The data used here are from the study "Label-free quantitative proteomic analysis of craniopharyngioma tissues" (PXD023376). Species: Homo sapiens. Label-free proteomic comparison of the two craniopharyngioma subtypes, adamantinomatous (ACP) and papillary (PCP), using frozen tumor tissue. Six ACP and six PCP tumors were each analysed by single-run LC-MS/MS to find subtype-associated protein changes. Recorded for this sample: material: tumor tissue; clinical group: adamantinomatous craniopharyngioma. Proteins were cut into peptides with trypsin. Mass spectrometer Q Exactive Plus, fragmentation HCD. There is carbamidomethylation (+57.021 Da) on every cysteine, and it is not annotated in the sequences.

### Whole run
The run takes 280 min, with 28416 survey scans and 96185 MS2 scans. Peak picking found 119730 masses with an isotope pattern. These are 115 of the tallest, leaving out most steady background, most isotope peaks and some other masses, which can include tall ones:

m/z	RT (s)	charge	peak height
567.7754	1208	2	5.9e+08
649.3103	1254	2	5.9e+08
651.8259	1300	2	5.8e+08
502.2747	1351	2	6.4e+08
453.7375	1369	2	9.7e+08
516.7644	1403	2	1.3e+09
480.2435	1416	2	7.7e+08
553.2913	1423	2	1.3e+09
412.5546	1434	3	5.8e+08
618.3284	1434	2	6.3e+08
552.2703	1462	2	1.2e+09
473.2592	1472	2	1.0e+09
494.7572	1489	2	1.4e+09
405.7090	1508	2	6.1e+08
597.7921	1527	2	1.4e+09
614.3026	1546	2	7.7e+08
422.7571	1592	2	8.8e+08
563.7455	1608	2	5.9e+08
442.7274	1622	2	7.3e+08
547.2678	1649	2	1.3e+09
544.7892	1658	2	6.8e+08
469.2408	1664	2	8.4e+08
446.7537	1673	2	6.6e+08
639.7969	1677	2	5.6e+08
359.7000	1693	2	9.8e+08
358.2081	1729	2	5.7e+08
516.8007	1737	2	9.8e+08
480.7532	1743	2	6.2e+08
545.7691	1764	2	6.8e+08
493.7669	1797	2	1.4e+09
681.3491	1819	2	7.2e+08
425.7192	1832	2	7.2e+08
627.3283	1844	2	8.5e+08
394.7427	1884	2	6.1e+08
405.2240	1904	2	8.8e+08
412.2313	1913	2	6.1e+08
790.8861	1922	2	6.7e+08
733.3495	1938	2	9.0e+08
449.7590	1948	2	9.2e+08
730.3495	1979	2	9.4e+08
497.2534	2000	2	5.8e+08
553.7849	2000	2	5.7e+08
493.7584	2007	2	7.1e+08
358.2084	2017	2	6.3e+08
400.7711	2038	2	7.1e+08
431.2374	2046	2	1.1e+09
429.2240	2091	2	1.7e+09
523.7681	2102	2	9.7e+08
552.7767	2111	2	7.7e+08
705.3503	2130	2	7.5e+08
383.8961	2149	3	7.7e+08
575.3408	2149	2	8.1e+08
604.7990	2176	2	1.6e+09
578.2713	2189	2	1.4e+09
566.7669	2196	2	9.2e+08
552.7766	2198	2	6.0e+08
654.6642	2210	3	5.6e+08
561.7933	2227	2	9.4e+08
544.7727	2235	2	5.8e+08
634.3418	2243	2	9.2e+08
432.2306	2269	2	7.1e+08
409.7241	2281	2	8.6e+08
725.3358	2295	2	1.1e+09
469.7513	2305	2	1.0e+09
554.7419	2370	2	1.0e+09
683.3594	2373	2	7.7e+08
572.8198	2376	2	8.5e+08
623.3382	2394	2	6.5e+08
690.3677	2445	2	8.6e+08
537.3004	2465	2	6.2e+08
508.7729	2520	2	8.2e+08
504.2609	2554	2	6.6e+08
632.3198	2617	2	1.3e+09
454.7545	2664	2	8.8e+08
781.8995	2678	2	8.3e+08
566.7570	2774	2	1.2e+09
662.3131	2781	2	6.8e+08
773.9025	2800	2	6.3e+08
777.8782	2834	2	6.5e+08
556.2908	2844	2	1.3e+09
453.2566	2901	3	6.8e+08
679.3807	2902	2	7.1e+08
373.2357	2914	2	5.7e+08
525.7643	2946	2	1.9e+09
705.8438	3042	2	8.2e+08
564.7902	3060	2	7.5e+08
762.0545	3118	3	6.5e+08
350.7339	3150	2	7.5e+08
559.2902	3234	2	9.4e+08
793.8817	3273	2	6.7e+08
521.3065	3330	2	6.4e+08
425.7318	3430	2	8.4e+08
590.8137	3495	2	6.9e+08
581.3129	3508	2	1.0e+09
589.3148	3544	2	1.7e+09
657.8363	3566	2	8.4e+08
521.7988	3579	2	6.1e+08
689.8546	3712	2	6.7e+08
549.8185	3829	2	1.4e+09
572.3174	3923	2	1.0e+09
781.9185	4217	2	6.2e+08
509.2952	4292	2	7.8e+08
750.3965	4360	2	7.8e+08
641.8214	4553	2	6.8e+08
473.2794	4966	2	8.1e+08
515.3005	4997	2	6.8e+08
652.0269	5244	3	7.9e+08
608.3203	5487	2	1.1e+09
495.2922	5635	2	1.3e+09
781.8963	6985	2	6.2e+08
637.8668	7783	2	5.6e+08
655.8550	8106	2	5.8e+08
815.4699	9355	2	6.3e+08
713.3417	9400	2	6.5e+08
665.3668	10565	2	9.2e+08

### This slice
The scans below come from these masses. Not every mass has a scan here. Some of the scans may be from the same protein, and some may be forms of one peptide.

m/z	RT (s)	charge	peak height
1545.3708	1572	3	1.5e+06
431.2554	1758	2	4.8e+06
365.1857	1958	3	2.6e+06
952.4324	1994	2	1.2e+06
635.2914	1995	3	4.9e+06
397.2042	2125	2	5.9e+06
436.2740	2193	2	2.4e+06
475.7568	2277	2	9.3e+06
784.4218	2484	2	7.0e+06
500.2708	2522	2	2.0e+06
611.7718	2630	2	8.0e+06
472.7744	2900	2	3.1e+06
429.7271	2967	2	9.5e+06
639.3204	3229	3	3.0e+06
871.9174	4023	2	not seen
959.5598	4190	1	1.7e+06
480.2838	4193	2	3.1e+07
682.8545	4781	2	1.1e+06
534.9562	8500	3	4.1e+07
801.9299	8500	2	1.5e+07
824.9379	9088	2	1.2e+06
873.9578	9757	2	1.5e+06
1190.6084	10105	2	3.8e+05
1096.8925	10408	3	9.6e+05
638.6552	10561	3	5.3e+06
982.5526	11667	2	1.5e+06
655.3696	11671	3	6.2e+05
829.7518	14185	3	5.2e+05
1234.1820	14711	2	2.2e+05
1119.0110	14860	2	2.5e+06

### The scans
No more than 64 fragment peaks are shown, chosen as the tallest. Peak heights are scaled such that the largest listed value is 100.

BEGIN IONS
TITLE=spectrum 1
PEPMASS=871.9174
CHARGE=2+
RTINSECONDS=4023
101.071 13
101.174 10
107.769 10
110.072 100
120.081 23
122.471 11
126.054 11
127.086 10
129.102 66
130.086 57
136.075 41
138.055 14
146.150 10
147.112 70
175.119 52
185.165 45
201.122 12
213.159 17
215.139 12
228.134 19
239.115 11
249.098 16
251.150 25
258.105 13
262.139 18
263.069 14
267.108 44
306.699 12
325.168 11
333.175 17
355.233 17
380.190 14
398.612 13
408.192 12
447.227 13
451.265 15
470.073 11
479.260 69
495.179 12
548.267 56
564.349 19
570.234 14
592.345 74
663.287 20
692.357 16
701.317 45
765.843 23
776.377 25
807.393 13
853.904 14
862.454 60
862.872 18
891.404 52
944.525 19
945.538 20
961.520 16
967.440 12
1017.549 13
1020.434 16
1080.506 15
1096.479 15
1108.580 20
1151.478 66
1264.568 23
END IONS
Match: VIEHIMEDLDTNADK [very high]
Protein: Protein S100-A9 (S100A9, P06702)
Peak annotations:
110.072  immonium H
129.102  y1-18
130.086  y1-17
147.112  y1
185.165  a2
213.159  b2
239.115  int(EH-28)
249.098  int(EH-18)
251.150  int(HI)
262.139  y2
267.108  int(EH)
333.175  y3
380.190  int(IEH)
451.265  a4
479.260  b4
548.267  y5
564.349  a5
592.345  b5
663.287  y6
701.317  y12^2
765.843  y13^2
776.377  y7
891.404  y8
1151.478  y10
1264.568  y11

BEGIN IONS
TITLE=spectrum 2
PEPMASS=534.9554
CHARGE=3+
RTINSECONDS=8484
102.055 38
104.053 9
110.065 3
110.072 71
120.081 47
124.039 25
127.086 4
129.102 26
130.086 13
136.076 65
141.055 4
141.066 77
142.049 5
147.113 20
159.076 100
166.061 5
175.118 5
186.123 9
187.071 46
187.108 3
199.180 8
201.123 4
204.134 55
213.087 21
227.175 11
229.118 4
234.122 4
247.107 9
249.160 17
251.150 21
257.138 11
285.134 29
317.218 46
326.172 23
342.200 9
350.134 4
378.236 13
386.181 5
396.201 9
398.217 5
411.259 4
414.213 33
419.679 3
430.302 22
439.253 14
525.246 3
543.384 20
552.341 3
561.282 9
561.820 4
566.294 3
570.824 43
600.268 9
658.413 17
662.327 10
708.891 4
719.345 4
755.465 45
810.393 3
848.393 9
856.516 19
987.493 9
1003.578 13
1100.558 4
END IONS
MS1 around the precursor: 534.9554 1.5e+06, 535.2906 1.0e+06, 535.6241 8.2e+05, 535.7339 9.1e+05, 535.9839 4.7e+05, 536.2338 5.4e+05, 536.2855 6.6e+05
Match: GEYIHFTPDLLLGK [very high]
Protein: Calcium-activated chloride channel regulator 4 (CLCA4, Q14CN2)
Peak annotations:
102.055  immonium E
110.072  immonium H
120.081  immonium F
129.102  y1-18
130.086  y1-17
136.076  immonium Y
147.113  y1
159.076  a2
186.123  y2-18
187.071  b2
187.108  y2-17
199.180  int(LL-28)
201.123  int(DL-28)
204.134  y2
213.087  int(PD)
227.175  int(LL)
229.118  int(DL)
251.150  int(IH)
257.138  int(HF-28)
285.134  int(HF)
317.218  y3
326.172  int(PDL)
342.200  int(DLL)
350.134  b3
378.236  y7^2
386.181  int(HFT)
398.217  int(IHF)
414.213  int(YIH)
430.302  y4
439.253  int(PDLL)
543.384  y5
552.341  int(PDLLL)
561.282  int(YIHF)
561.820  y10-18^2
570.824  y10^2
658.413  y6
708.891  y12^2
755.465  y7
848.393  b7
856.516  y8
1003.578  y9

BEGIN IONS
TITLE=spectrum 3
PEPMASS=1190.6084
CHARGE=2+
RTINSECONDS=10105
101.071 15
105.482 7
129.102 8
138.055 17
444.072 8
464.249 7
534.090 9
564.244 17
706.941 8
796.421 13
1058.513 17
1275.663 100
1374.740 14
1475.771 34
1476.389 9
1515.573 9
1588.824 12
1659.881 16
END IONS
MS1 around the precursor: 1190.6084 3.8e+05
Match: GSQ(+0.98)QYRALTVPELTQQVFDAK [very low] or GSQQ(+0.98)YRALTVPELTQQVFDAK [very low] or GSQQYRALTVPELTQQVFDAK at M+1 [very low]
Protein: Tubulin beta chain (TUBB, P07437), if the peptide is right
Peak annotations for the leading candidate:
101.071  immonium Q
129.102  y1-18
1275.663  y11
1374.740  y12
1475.771  y13
1659.881  y15

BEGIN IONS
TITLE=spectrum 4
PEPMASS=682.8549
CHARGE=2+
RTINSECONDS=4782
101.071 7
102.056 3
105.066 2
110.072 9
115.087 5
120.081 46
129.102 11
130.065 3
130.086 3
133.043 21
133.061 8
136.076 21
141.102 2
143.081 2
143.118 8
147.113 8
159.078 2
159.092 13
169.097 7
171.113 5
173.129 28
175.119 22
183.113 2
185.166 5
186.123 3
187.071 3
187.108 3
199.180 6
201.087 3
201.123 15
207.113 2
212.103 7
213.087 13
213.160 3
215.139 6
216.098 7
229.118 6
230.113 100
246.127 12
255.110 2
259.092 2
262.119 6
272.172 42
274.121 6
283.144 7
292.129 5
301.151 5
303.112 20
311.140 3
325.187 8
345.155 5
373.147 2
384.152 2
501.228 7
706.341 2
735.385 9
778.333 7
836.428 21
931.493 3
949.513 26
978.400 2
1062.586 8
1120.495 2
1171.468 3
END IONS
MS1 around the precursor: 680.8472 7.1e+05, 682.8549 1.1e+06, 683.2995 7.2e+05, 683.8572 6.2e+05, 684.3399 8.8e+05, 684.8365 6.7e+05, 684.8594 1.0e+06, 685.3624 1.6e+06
Match: AACILTSQTLMR [very high]
Protein: Disco-interacting protein 2 homolog B (DIP2B, Q9P265)
Peak annotations:
101.071  immonium Q
115.087  a2
133.043  immonium C(cam)
143.081  b2
175.119  y1
303.112  b3
735.385  y6
836.428  y7
949.513  y8

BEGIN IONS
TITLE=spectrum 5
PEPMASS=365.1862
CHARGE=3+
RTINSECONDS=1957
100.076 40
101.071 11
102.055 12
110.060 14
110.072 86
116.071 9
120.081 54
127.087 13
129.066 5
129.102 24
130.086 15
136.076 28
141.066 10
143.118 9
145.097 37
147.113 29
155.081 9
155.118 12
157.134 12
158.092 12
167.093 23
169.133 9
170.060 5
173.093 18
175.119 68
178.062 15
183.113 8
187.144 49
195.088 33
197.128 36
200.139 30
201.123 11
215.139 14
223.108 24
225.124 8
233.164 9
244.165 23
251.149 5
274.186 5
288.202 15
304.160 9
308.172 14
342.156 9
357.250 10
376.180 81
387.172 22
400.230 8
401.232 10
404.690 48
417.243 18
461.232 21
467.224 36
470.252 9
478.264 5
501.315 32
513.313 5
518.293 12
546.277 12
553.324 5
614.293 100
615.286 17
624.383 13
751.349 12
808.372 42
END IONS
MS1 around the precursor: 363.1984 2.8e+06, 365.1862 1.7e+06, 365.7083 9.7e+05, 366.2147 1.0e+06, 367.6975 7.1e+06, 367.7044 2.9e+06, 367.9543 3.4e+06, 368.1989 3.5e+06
Match: ATLGHFYER [very high]
Protein: Inositol 1,4,5-trisphosphate receptor-interacting protein (ITPRIP, Q8IWB1)
Peak annotations:
102.055  immonium E
110.072  immonium H
120.081  immonium F
136.076  immonium Y
145.097  a2
155.081  b2-18
158.092  y1-17
167.093  int(GH-28)
173.093  b2
175.119  y1
187.144  int(TL-28)
195.088  int(GH)
197.128  int(TL-18)
215.139  int(TL)
304.160  y2
308.172  int(LGH)
342.156  int(GHF)
376.180  y5^2
404.690  y6^2
461.232  y7^2
467.224  y3
614.293  y4
751.349  y5
808.372  y6

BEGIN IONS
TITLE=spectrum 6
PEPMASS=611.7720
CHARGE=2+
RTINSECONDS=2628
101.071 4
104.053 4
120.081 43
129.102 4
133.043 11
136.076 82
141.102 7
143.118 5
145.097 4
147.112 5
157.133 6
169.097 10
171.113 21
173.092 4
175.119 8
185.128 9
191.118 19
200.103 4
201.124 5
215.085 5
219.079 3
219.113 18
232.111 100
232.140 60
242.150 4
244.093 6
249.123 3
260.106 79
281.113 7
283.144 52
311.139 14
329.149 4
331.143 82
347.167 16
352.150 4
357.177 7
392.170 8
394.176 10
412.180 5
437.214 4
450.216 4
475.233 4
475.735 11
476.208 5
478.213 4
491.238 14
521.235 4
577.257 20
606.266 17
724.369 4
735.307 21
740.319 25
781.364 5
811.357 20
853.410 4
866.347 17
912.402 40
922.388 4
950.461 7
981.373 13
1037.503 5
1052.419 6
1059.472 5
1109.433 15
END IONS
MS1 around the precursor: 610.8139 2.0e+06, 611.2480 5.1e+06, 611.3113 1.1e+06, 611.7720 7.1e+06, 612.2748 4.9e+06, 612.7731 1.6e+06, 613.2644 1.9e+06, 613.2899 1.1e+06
Match: YFTAYTEN(+0.98)GR [very high]
Protein: Calcium-activated chloride channel regulator 4 (CLCA4, Q14CN2)
Peak annotations:
120.081  immonium F
136.076  immonium Y
145.097  int(TA-28)
173.092  int(TA)
175.119  y1
232.140  y2
249.123  int(FT)
283.144  a2
311.139  b2
347.167  y3
394.176  b3-18
476.208  y4
521.235  y9-18^2
577.257  y5
740.319  y6
811.357  y7
912.402  y8
1059.472  y9

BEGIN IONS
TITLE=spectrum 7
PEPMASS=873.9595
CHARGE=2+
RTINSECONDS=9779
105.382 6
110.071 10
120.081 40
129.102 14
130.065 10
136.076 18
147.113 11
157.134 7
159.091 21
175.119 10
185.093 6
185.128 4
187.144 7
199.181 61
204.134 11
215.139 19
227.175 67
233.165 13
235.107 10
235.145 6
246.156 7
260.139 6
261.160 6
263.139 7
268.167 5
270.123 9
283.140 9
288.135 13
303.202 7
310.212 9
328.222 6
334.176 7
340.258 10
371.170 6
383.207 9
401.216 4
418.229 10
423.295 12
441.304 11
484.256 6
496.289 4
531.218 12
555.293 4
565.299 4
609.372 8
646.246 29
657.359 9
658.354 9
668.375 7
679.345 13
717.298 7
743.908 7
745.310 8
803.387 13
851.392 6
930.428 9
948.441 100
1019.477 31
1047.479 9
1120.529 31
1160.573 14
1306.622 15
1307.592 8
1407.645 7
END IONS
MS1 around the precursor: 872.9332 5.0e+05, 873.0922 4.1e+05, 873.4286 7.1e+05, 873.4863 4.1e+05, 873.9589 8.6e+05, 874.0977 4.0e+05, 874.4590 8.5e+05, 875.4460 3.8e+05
Match: IILTWTAPGDNFDVGK [very high]
Protein: Calcium-activated chloride channel regulator 4 (CLCA4, Q14CN2)
Peak annotations:
120.081  immonium F
129.102  y1-18
147.113  y1
159.091  immonium W
187.144  int(LT-28)
199.181  a2
204.134  y2
215.139  int(LT)
227.175  b2
260.139  int(TW-28)
270.123  int(TW-18)
288.135  int(TW)
303.202  y3
310.212  int(ILT-18)
328.222  int(ILT)
340.258  b3
383.207  int(LTW-18)
401.216  int(LTW)
418.229  y4
423.295  b4-18
441.304  b4
531.218  int(PGDNF)
565.299  y5
609.372  b5-18
646.246  int(PGDNFD)
679.345  y6
851.392  y8
930.428  y9-18
948.441  y9
1019.477  y10
1120.529  y11
1306.622  y12
1407.645  y13

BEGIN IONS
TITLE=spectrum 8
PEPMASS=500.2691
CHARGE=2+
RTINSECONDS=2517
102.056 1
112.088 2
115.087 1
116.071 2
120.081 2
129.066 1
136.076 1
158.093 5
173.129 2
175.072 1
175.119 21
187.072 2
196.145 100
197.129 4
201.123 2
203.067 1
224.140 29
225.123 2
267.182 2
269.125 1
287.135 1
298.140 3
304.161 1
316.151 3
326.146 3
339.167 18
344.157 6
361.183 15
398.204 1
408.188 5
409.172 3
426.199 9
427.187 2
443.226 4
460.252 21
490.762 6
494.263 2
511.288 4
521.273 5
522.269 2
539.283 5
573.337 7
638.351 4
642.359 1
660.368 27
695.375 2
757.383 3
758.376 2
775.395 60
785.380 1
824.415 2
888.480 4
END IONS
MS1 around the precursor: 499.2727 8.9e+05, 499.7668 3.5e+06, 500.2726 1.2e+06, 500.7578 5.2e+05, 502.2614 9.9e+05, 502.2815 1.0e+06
Match: (-17.03)-QLDSLRER [high]
Protein: N(6)-adenosine-methyltransferase catalytic subunit METTL3 (METTL3, Q86U44)
Peak annotations:
102.056  immonium E
112.088  immonium R-17
158.093  y1-17
175.119  y1
197.129  a2
225.123  b2
287.135  y2-17
298.140  int(LDS-18)
304.161  y2
316.151  int(LDS)
409.172  b4-18
427.187  b4
443.226  y3-17
460.252  y3
573.337  y4
642.359  y5-18
660.368  y5
757.383  y6-18
758.376  y6-17
775.395  y6
888.480  y7

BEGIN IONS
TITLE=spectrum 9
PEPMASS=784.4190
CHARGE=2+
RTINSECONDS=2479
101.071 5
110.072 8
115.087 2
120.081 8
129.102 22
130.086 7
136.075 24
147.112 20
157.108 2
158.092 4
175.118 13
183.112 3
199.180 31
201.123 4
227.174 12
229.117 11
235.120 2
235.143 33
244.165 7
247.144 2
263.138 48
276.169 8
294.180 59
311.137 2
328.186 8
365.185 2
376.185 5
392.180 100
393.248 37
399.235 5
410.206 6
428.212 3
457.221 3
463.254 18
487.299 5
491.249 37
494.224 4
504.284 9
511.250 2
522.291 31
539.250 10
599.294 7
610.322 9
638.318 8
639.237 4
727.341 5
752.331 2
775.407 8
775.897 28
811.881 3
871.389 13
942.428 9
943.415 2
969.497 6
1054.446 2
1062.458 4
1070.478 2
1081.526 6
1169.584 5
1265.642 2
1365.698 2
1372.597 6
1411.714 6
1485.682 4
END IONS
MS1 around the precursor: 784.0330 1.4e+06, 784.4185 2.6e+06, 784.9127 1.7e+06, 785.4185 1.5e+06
Match: RLEAEAGPAGELAGAR [high]
Protein: Protein FAM83H (FAM83H, Q6ZRV2)
Peak annotations:
157.108  y1-18
158.092  y1-17
175.118  y1
399.235  b3
487.299  y5
775.407  precursor-18^2
775.897  precursor-17^2
969.497  y11
1081.526  b11
1169.584  y13
1265.642  b13
1411.714  y15

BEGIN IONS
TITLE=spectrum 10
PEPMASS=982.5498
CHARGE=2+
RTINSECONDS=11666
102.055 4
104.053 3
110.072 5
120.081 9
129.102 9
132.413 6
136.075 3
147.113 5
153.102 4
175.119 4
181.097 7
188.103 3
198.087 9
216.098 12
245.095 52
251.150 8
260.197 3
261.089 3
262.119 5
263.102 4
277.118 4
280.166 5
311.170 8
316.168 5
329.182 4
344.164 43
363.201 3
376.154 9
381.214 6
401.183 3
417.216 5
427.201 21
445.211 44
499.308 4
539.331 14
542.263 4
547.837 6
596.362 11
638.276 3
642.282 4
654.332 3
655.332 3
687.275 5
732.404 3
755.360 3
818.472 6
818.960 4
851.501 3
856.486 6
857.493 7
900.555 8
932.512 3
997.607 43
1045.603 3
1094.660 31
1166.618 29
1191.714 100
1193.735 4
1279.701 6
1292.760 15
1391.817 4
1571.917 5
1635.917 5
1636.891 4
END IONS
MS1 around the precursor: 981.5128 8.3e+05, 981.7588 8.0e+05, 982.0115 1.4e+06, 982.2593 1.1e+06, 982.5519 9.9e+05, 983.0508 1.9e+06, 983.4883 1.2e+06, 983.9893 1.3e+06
Match: NTIPM(+15.99)VTPPPPPVFSLLK [very high]
Protein: Calcium-activated chloride channel regulator 4 (CLCA4, Q14CN2)
Peak annotations:
104.053  immonium M
120.081  immonium F
129.102  y1-18
147.113  y1
188.103  a2
198.087  b2-18
216.098  b2
245.095  int(PM(+15.99))
260.197  y2
311.170  b3-18
329.182  b3
344.164  int(PM(+15.99)V)
445.211  int(PM(+15.99)VT)
499.308  y9^2
542.263  int(PM(+15.99)VTP)
547.837  y10^2
596.362  y11^2
654.332  b6-18
900.555  y8
997.607  y9
1094.660  y10
1191.714  y11
1292.760  y12
1391.817  y13
1571.917  y15-64
1635.917  y15

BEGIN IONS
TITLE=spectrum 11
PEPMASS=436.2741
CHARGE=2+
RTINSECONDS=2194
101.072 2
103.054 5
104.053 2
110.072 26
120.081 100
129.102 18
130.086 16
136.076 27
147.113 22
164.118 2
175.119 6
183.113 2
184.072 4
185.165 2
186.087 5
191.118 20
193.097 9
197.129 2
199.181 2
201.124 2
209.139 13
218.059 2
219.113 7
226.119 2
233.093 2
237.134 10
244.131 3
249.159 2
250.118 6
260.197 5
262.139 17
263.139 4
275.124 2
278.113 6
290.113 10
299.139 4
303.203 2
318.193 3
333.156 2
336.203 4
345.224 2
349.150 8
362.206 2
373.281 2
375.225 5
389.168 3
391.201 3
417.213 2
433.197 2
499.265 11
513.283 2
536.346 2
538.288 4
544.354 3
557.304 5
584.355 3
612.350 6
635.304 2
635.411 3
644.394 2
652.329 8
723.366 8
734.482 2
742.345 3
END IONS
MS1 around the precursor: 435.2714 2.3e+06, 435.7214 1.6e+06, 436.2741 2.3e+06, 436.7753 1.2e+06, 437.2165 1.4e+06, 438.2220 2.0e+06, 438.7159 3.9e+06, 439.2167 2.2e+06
Match: HVVYILK [low] or HVVYLLK [low]
Protein: Alpha-tubulin N-acetyltransferase 1 (ATAT1, Q5SQI0) (or a close relative)
Peak annotations for the leading candidate:
110.072  immonium H
129.102  y1-18
130.086  y1-17
136.076  immonium Y
147.113  y1
209.139  a2
237.134  b2
260.197  y2
318.193  b3-18
336.203  b3
362.206  int(VVY)
373.281  y3
499.265  b4
536.346  y4
584.355  a5
612.350  b5
635.411  y5
734.482  y6
Looks chimeric with: FANYIDK [z=2] - b2 219.113, y2 262.139, b3 333.156, y3 375.225, y4 538.288, y5 652.329, y6 723.366

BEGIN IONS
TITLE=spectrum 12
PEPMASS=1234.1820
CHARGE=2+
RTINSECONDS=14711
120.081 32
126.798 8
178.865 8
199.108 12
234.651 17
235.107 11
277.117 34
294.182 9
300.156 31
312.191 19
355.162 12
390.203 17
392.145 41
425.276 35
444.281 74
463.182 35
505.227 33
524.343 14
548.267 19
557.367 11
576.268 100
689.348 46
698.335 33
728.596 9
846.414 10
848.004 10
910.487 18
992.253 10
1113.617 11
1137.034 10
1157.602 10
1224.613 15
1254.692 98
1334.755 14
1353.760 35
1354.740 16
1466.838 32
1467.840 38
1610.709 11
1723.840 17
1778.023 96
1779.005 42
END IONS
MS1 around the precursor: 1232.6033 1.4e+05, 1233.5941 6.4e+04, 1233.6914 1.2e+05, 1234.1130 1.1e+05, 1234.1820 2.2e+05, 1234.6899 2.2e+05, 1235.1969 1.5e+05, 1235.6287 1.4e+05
Match: IADFELPTIIVPEQTIEIPSIK at M+1 [high]
Protein: Apolipoprotein B-100 (APOB, P04114)
Peak annotations:
120.081  immonium F
199.108  int(PT)
277.117  int(FE)
294.182  int(LPT-18)
300.156  b3
312.191  int(LPT)
355.162  int(PEQ)
390.203  int(FEL)
392.145  int(DFE)
425.276  int(LPTI)
444.281  y4
463.182  int(ADFE)
505.227  int(DFEL)
524.343  int(PTIIV)
548.267  a5
557.367  y5
576.268  b5
689.348  b6
698.335  int(PEQTIE)
1113.617  b10
1254.692  y11
1353.760  y12
1466.838  y13
1467.840  y13 M+1
1778.023  y16

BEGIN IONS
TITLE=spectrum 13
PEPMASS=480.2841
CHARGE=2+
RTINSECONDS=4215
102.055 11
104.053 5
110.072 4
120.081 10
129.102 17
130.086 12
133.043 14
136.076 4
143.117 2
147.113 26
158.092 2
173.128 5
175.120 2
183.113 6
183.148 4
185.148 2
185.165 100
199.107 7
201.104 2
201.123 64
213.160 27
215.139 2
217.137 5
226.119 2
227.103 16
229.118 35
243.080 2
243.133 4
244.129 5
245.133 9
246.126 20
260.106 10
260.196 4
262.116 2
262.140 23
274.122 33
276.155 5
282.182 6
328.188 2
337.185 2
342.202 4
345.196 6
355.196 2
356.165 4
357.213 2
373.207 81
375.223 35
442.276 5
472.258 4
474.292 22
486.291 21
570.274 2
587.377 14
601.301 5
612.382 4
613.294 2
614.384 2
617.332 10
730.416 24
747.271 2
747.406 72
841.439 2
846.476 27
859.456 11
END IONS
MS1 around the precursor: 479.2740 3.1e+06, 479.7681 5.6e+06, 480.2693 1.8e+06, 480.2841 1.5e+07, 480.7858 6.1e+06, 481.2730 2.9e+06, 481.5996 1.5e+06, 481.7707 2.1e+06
Match: IVCLVLDK [very high]
Protein: Calcium-activated chloride channel regulator 4 (CLCA4, Q14CN2) (or a close relative)
Peak annotations:
129.102  y1-18
130.086  y1-17
133.043  immonium C(cam)
147.113  y1
185.165  a2
201.123  int(LD-28)
213.160  b2
229.118  int(LD)
244.129  y2-18
246.126  int(CL-28)
260.106  int(VC)
262.140  y2
274.122  int(CL)
328.188  int(VLD)
345.196  a3
357.213  y3-18
375.223  y3
472.258  int(VCLV)
474.292  y4
587.377  y5
747.406  y6
846.476  y7

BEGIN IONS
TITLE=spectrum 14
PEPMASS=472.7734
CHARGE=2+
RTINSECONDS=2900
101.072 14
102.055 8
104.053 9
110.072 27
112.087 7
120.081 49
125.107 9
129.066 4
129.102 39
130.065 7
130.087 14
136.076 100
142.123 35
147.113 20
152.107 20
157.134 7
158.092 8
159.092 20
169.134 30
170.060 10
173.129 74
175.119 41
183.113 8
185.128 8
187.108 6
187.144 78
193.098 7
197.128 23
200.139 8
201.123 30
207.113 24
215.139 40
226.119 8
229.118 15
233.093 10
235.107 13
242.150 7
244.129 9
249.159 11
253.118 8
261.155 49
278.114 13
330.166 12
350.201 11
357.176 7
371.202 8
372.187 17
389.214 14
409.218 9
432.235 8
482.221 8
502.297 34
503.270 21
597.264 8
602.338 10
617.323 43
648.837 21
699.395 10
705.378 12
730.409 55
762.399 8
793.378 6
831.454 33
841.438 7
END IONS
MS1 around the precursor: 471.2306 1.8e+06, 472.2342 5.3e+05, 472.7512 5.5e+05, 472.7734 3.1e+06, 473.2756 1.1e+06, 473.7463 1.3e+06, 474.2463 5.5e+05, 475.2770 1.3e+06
Match: LTLDIQNK [very high]
Protein: Apolipoprotein B-100 (APOB, P04114)
Peak annotations:
101.072  immonium Q
129.102  y1-18
130.087  y1-17
147.113  y1
187.144  a2
197.128  b2-18
215.139  b2
244.129  y2-17
261.155  y2
330.166  int(TLD)
357.176  int(DIQ)
371.202  y3-18
372.187  y3-17
389.214  y3
502.297  y4
617.323  y5
730.409  y6
831.454  y7

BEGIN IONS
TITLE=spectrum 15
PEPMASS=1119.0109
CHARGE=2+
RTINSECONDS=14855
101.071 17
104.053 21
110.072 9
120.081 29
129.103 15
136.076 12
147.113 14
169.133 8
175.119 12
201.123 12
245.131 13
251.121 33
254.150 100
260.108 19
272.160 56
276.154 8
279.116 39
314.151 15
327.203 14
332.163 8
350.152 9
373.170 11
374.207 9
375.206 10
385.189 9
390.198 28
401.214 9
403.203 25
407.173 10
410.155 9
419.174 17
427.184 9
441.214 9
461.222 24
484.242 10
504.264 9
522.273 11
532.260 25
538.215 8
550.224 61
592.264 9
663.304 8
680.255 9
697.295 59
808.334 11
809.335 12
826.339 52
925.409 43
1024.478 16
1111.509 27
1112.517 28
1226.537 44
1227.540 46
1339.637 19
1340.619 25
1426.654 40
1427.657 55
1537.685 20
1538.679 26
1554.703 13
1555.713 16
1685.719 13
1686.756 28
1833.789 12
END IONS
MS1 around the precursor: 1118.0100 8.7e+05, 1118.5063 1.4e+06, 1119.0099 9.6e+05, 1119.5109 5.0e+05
Match: ASIMFMQSIDSVVEFCNEK at M+2 [moderate] or ASIMFMQ(+0.98)SIDSVVEFCNEK at M+1 [very low]
Protein: Calcium-activated chloride channel regulator 4 (CLCA4, Q14CN2)
Peak annotations for the leading candidate:
101.071  immonium Q
104.053  immonium M
120.081  immonium F
129.103  y1-18
147.113  y1
201.123  int(SI)
245.131  int(IM)
251.121  int(MF-28)
254.150  b3-18
260.108  int(MQ)
272.160  b3
276.154  y2
279.116  int(MF)
314.151  int(SIM-18)
332.163  int(SIM)
373.170  y3-17
375.206  a4
385.189  b4-18
390.198  y3
403.203  b4
407.173  int(FMQ)
410.155  int(MFM)
532.260  b5-18
538.215  int(MFMQ)
550.224  y4
663.304  b6-18
697.295  y5
808.334  y6-18
809.335  y6-18 M+1
826.339  y6
925.409  y7
1024.478  y8
1111.509  y9
1112.517  y9 M+1
1226.537  y10
1227.540  y10 M+1
1426.654  y12
1427.657  y12 M+1
1537.685  y13-17
1538.679  y13-17 M+1
1554.703  y13
1555.713  y13 M+1

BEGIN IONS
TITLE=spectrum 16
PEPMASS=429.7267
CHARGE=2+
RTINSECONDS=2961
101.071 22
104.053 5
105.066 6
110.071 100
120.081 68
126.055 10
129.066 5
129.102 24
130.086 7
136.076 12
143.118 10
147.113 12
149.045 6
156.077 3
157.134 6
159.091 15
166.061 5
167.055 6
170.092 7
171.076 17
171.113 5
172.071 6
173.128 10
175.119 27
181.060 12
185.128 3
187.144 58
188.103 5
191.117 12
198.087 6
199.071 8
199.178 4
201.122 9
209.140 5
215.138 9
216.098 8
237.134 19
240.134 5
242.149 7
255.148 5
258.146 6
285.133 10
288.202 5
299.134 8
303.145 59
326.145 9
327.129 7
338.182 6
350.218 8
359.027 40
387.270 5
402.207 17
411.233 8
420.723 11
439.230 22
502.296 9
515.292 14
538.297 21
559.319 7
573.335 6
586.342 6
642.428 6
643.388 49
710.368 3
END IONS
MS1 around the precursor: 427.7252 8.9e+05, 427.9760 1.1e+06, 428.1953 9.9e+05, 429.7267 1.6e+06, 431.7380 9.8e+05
Match: QSGAIVHF [very high]
Protein: Calcium-activated chloride channel regulator 4 (CLCA4, Q14CN2)
Peak annotations:
101.071  a1
110.071  immonium H
120.081  immonium F
129.066  int(GA)
157.134  int(AI-28)
185.128  int(AI)
188.103  a2
198.087  b2-18
199.071  b2-17
209.140  int(VH-28)
216.098  b2
237.134  int(VH)
242.149  int(GAI)
285.133  y2-18
303.145  y2
326.145  b4-18
327.129  b4-17
338.182  b7-18^2
350.218  int(IVH)
402.207  y3
420.723  precursor-18^2
439.230  b5-18
515.292  y4
538.297  b6-18
586.342  y5

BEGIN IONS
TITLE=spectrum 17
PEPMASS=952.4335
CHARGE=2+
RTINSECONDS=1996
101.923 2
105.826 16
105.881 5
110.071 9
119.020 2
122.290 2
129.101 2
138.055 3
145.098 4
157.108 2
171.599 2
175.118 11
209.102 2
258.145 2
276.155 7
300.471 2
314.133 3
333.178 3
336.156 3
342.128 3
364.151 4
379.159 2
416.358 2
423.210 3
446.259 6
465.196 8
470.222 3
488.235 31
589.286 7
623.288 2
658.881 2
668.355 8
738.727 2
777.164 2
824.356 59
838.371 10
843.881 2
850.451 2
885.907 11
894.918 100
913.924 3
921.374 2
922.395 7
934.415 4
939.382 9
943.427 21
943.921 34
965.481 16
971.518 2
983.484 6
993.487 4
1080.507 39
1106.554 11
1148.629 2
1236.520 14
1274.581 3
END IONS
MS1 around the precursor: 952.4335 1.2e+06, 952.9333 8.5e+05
Match: DLPWRPAEDGHSHACR [high]
Protein: Laminin subunit beta-2 (LAMB2, P55268)
Peak annotations:
110.071  immonium H
157.108  y1-18
175.118  y1
209.102  int(HA)
668.355  b5
824.356  y7
838.371  y14^2
885.907  y15-18^2
894.918  y15^2
921.374  y8-18
939.382  y8
943.427  precursor-18^2
943.921  precursor-17^2
965.481  b8
1080.507  b9
1236.520  y11
1274.581  b11

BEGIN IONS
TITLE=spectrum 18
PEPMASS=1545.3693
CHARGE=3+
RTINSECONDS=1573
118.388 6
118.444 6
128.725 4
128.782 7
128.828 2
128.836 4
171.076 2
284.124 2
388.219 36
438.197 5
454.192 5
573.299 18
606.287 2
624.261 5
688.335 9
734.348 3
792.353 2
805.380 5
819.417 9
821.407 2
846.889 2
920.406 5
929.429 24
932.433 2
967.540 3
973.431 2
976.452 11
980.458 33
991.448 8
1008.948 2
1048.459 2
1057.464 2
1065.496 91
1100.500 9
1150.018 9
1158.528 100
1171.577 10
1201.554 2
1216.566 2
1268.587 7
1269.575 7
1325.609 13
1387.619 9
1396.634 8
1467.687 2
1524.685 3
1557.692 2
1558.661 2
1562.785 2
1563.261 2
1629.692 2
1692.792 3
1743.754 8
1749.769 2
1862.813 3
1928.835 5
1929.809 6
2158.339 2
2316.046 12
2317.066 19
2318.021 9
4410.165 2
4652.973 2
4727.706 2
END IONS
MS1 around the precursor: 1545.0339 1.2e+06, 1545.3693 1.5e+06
Match: no confident match

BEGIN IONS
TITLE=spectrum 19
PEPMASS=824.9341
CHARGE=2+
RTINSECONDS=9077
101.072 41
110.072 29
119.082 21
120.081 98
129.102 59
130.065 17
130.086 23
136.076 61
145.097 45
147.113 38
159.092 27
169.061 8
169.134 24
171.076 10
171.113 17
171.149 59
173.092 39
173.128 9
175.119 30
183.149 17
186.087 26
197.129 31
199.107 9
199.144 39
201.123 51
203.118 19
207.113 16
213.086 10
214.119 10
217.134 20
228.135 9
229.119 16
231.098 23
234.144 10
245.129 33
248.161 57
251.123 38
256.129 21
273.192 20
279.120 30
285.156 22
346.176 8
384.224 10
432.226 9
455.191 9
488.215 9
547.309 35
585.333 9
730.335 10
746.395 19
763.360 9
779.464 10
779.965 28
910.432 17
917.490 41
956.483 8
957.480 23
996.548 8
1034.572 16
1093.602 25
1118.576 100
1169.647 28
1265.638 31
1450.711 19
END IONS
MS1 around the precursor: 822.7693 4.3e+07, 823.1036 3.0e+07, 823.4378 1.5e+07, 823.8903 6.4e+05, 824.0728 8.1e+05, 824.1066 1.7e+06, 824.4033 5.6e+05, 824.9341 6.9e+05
Match: VVGQFPFQDIELEK [high]
Protein: Exocyst complex component 6B (EXOC6B, Q9Y2D4)
Peak annotations:
101.072  immonium Q
120.081  immonium F
129.102  y1-18
130.086  y1-17
147.113  y1
171.149  a2
199.144  b2
285.156  int(VGQ)
384.224  b4
432.226  int(VGQF)
488.215  int(PFQD)
730.335  int(PFQDIE)
746.395  y6
1118.576  y9
1265.638  y10
1450.711  y12

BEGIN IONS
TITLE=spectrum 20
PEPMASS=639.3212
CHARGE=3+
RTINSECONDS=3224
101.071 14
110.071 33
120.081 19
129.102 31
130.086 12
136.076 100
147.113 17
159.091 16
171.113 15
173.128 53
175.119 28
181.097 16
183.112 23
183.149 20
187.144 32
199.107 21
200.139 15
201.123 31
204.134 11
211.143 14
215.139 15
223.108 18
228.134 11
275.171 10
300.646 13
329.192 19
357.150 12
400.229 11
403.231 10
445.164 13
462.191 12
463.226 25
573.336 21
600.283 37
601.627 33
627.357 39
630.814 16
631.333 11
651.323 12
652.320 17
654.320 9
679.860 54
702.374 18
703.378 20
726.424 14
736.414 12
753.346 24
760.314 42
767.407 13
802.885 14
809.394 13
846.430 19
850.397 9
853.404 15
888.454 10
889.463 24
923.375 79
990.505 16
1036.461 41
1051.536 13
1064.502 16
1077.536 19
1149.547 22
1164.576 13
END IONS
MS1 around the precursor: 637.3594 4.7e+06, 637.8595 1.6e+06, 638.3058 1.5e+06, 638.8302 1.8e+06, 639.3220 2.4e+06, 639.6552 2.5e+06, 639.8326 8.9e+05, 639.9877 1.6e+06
Match: LPTVNNQLIYCHSNSR [very high]
Protein: Calpain-5 (CAPN5, O15484)
Peak annotations:
101.071  immonium Q
110.071  immonium H
136.076  immonium Y
175.119  y1
183.149  a2
211.143  b2
223.108  y4-18^2
300.646  y5^2
357.150  int(NNQ)
462.191  y7^2
463.226  y4
600.283  y5
601.627  y15^3
654.320  int(PTVNNQ)
753.346  y12^2
760.314  y6
767.407  b7
802.885  y13^2
853.404  y14^2
923.375  y7
1036.461  y8
1149.547  y9
Looks chimeric with: LSSTWEGIQAGK [z=2] - y1 147.113, b2 201.123, y2 204.134, y3 275.171, y4 403.231, y6 573.336, y7 702.374, y8 888.454

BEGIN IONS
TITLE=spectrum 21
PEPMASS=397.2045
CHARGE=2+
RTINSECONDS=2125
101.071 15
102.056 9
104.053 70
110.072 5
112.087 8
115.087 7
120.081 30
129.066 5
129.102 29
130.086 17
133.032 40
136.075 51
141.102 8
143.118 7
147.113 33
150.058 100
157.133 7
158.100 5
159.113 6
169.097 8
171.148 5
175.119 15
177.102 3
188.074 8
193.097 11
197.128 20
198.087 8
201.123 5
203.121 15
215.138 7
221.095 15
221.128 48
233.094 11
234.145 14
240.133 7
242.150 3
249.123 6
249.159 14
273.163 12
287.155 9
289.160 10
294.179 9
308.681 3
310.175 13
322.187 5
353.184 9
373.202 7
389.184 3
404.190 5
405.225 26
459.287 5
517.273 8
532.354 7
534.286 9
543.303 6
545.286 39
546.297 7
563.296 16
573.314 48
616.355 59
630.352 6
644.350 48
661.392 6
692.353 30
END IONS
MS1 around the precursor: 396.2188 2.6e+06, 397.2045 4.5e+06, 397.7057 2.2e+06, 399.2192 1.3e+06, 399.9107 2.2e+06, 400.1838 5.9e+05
Match: TFRPAAM [high]
Protein: Laminin subunit beta-2 (LAMB2, P55268) (or a close relative)
Peak annotations:
104.053  immonium M
112.087  immonium R-17
120.081  immonium F
141.102  int(PA-28)
150.058  y1
169.097  int(PA)
221.095  y2
221.128  a2
240.133  int(PAA)
249.123  b2
389.184  y4
405.225  b3
545.286  y5
573.314  b5
616.355  a6
644.350  b6
692.353  y6

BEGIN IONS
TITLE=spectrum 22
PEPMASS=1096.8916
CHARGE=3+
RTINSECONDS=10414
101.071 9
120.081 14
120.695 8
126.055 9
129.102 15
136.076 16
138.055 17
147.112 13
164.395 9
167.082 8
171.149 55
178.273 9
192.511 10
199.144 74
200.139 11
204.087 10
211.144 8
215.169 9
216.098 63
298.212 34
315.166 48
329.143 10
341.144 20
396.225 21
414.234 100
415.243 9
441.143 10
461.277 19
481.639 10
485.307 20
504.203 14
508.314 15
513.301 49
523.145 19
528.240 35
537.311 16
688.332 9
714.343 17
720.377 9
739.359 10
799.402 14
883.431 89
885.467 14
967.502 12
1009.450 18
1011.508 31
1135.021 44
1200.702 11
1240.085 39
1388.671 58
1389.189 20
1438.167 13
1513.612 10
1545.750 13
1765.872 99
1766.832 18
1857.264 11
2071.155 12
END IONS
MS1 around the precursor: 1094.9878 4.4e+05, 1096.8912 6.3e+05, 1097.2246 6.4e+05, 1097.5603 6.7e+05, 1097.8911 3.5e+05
Match: VVSQVPSLPLPDQYPPSQITDLDATVHEDK [high]
Protein: Calcium-activated chloride channel regulator 4 (CLCA4, Q14CN2)
Peak annotations:
101.071  immonium Q
129.102  y1-18
136.076  immonium Y
147.112  y1
171.149  a2
199.144  b2
211.144  int(LP)
216.098  int(SQ)
315.166  int(VSQ)
341.144  int(PDQ)
396.225  b4-18
414.234  b4
485.307  a5
508.314  int(PSLPL)
513.301  b5
528.240  y4
714.343  int(PLPDQY)
799.402  y7
883.431  y16^2
1135.021  y20^2
1240.085  y22^2
1388.671  y25^2
1545.750  y28^2
1765.872  y16

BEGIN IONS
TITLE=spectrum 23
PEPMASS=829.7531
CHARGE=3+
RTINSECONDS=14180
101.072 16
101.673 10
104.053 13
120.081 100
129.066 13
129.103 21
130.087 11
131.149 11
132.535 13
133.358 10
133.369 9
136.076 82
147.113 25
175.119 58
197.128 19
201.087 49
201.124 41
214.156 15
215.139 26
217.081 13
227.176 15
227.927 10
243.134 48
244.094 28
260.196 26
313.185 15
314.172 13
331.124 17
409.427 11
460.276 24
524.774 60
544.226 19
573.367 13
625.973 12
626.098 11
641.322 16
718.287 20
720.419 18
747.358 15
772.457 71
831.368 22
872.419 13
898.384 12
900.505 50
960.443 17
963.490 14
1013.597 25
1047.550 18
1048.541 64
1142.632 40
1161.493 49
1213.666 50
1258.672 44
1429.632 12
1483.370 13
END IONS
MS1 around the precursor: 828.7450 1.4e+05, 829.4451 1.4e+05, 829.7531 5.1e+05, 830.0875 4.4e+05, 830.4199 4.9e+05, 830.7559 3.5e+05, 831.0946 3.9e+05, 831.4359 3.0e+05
Match: LEGDSTDLSDQIAELQAQIAELK [very high]
Protein: Myosin-9 (MYH9, P35579)
Peak annotations:
101.072  immonium Q
129.103  y1-18
130.087  y1-17
147.113  y1
215.139  a2
243.134  b2
260.196  y2
313.185  int(QIA)
314.172  int(IAE)
331.124  int(SDQ)
460.276  y4
573.367  y5
718.287  b7
772.457  y7
831.368  b8
900.505  y8
1013.597  y9
1142.632  y10
1161.493  b11
1213.666  y11

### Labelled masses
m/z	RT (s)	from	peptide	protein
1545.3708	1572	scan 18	unassigned	-
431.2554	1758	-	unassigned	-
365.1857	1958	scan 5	ATLGHFYER	ITPRIP
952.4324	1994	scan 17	DLPWRPAEDGHSHACR	LAMB2
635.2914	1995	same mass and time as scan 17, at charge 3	DLPWRPAEDGHSHACR	LAMB2
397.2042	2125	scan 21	TFRPAAM	LAMB2 (or a close relative)
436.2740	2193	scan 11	HVVYILK (I or L uncertain)	ATAT1 (or a close relative)
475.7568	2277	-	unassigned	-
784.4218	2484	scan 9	RLEAEAGPAGELAGAR	FAM83H
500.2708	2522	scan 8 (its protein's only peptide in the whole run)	(-17.03)-QLDSLRER	METTL3 (rests on one peptide)
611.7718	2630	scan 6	YFTAYTEN(+0.98)GR	CLCA4
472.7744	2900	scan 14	LTLDIQNK	APOB
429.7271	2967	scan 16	QSGAIVHF	CLCA4
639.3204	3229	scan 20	LPTVNNQLIYCHSNSR	CAPN5
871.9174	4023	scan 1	VIEHIMEDLDTNADK	S100A9
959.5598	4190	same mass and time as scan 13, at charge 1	IVCLVLDK	CLCA4 (or a close relative)
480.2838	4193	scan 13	IVCLVLDK	CLCA4 (or a close relative)
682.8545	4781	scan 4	AACILTSQTLMR	DIP2B
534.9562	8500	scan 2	GEYIHFTPDLLLGK	CLCA4
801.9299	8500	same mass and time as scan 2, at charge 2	GEYIHFTPDLLLGK	CLCA4
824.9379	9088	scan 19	VVGQFPFQDIELEK	EXOC6B
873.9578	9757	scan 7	IILTWTAPGDNFDVGK	CLCA4
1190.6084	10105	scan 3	GSQ(+0.98)QYRALTVPELTQQVFDAK (only a guess)	TUBB, if the peptide is right
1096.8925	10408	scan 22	VVSQVPSLPLPDQYPPSQITDLDATVHEDK	CLCA4
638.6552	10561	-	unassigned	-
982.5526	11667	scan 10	NTIPM(+15.99)VTPPPPPVFSLLK	CLCA4
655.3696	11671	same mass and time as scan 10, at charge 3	NTIPM(+15.99)VTPPPPPVFSLLK	CLCA4
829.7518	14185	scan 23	LEGDSTDLSDQIAELQAQIAELK	MYH9
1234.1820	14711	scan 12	IADFELPTIIVPEQTIEIPSIK at M+1	APOB
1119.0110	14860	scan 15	ASIMFMQSIDSVVEFCNEK at M+2 (uncertain)	CLCA4

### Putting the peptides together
- Scans 2, 6, 7, 10, 13, 15, 16 and 22: 8 peptides of Calcium-activated chloride channel regulator 4 (CLCA4, Q14CN2). These scans cover residues 128-141, 235-253, 284-301, 306-313, 428-435, 664-673 and 740-785 of its 919 residues. 1 of the peptides could also come from a close relative.
- Scans 12 and 14: 2 peptides of Apolipoprotein B-100 (APOB, P04114). These scans cover residues 1092-1099 and 3847-3868 of its 4563 residues.
- Scans 17 and 21: 2 peptides of Laminin subunit beta-2 (LAMB2, P55268). These scans cover residues 154-160 and 330-345 of its 1798 residues. 1 of the peptides could also come from a close relative.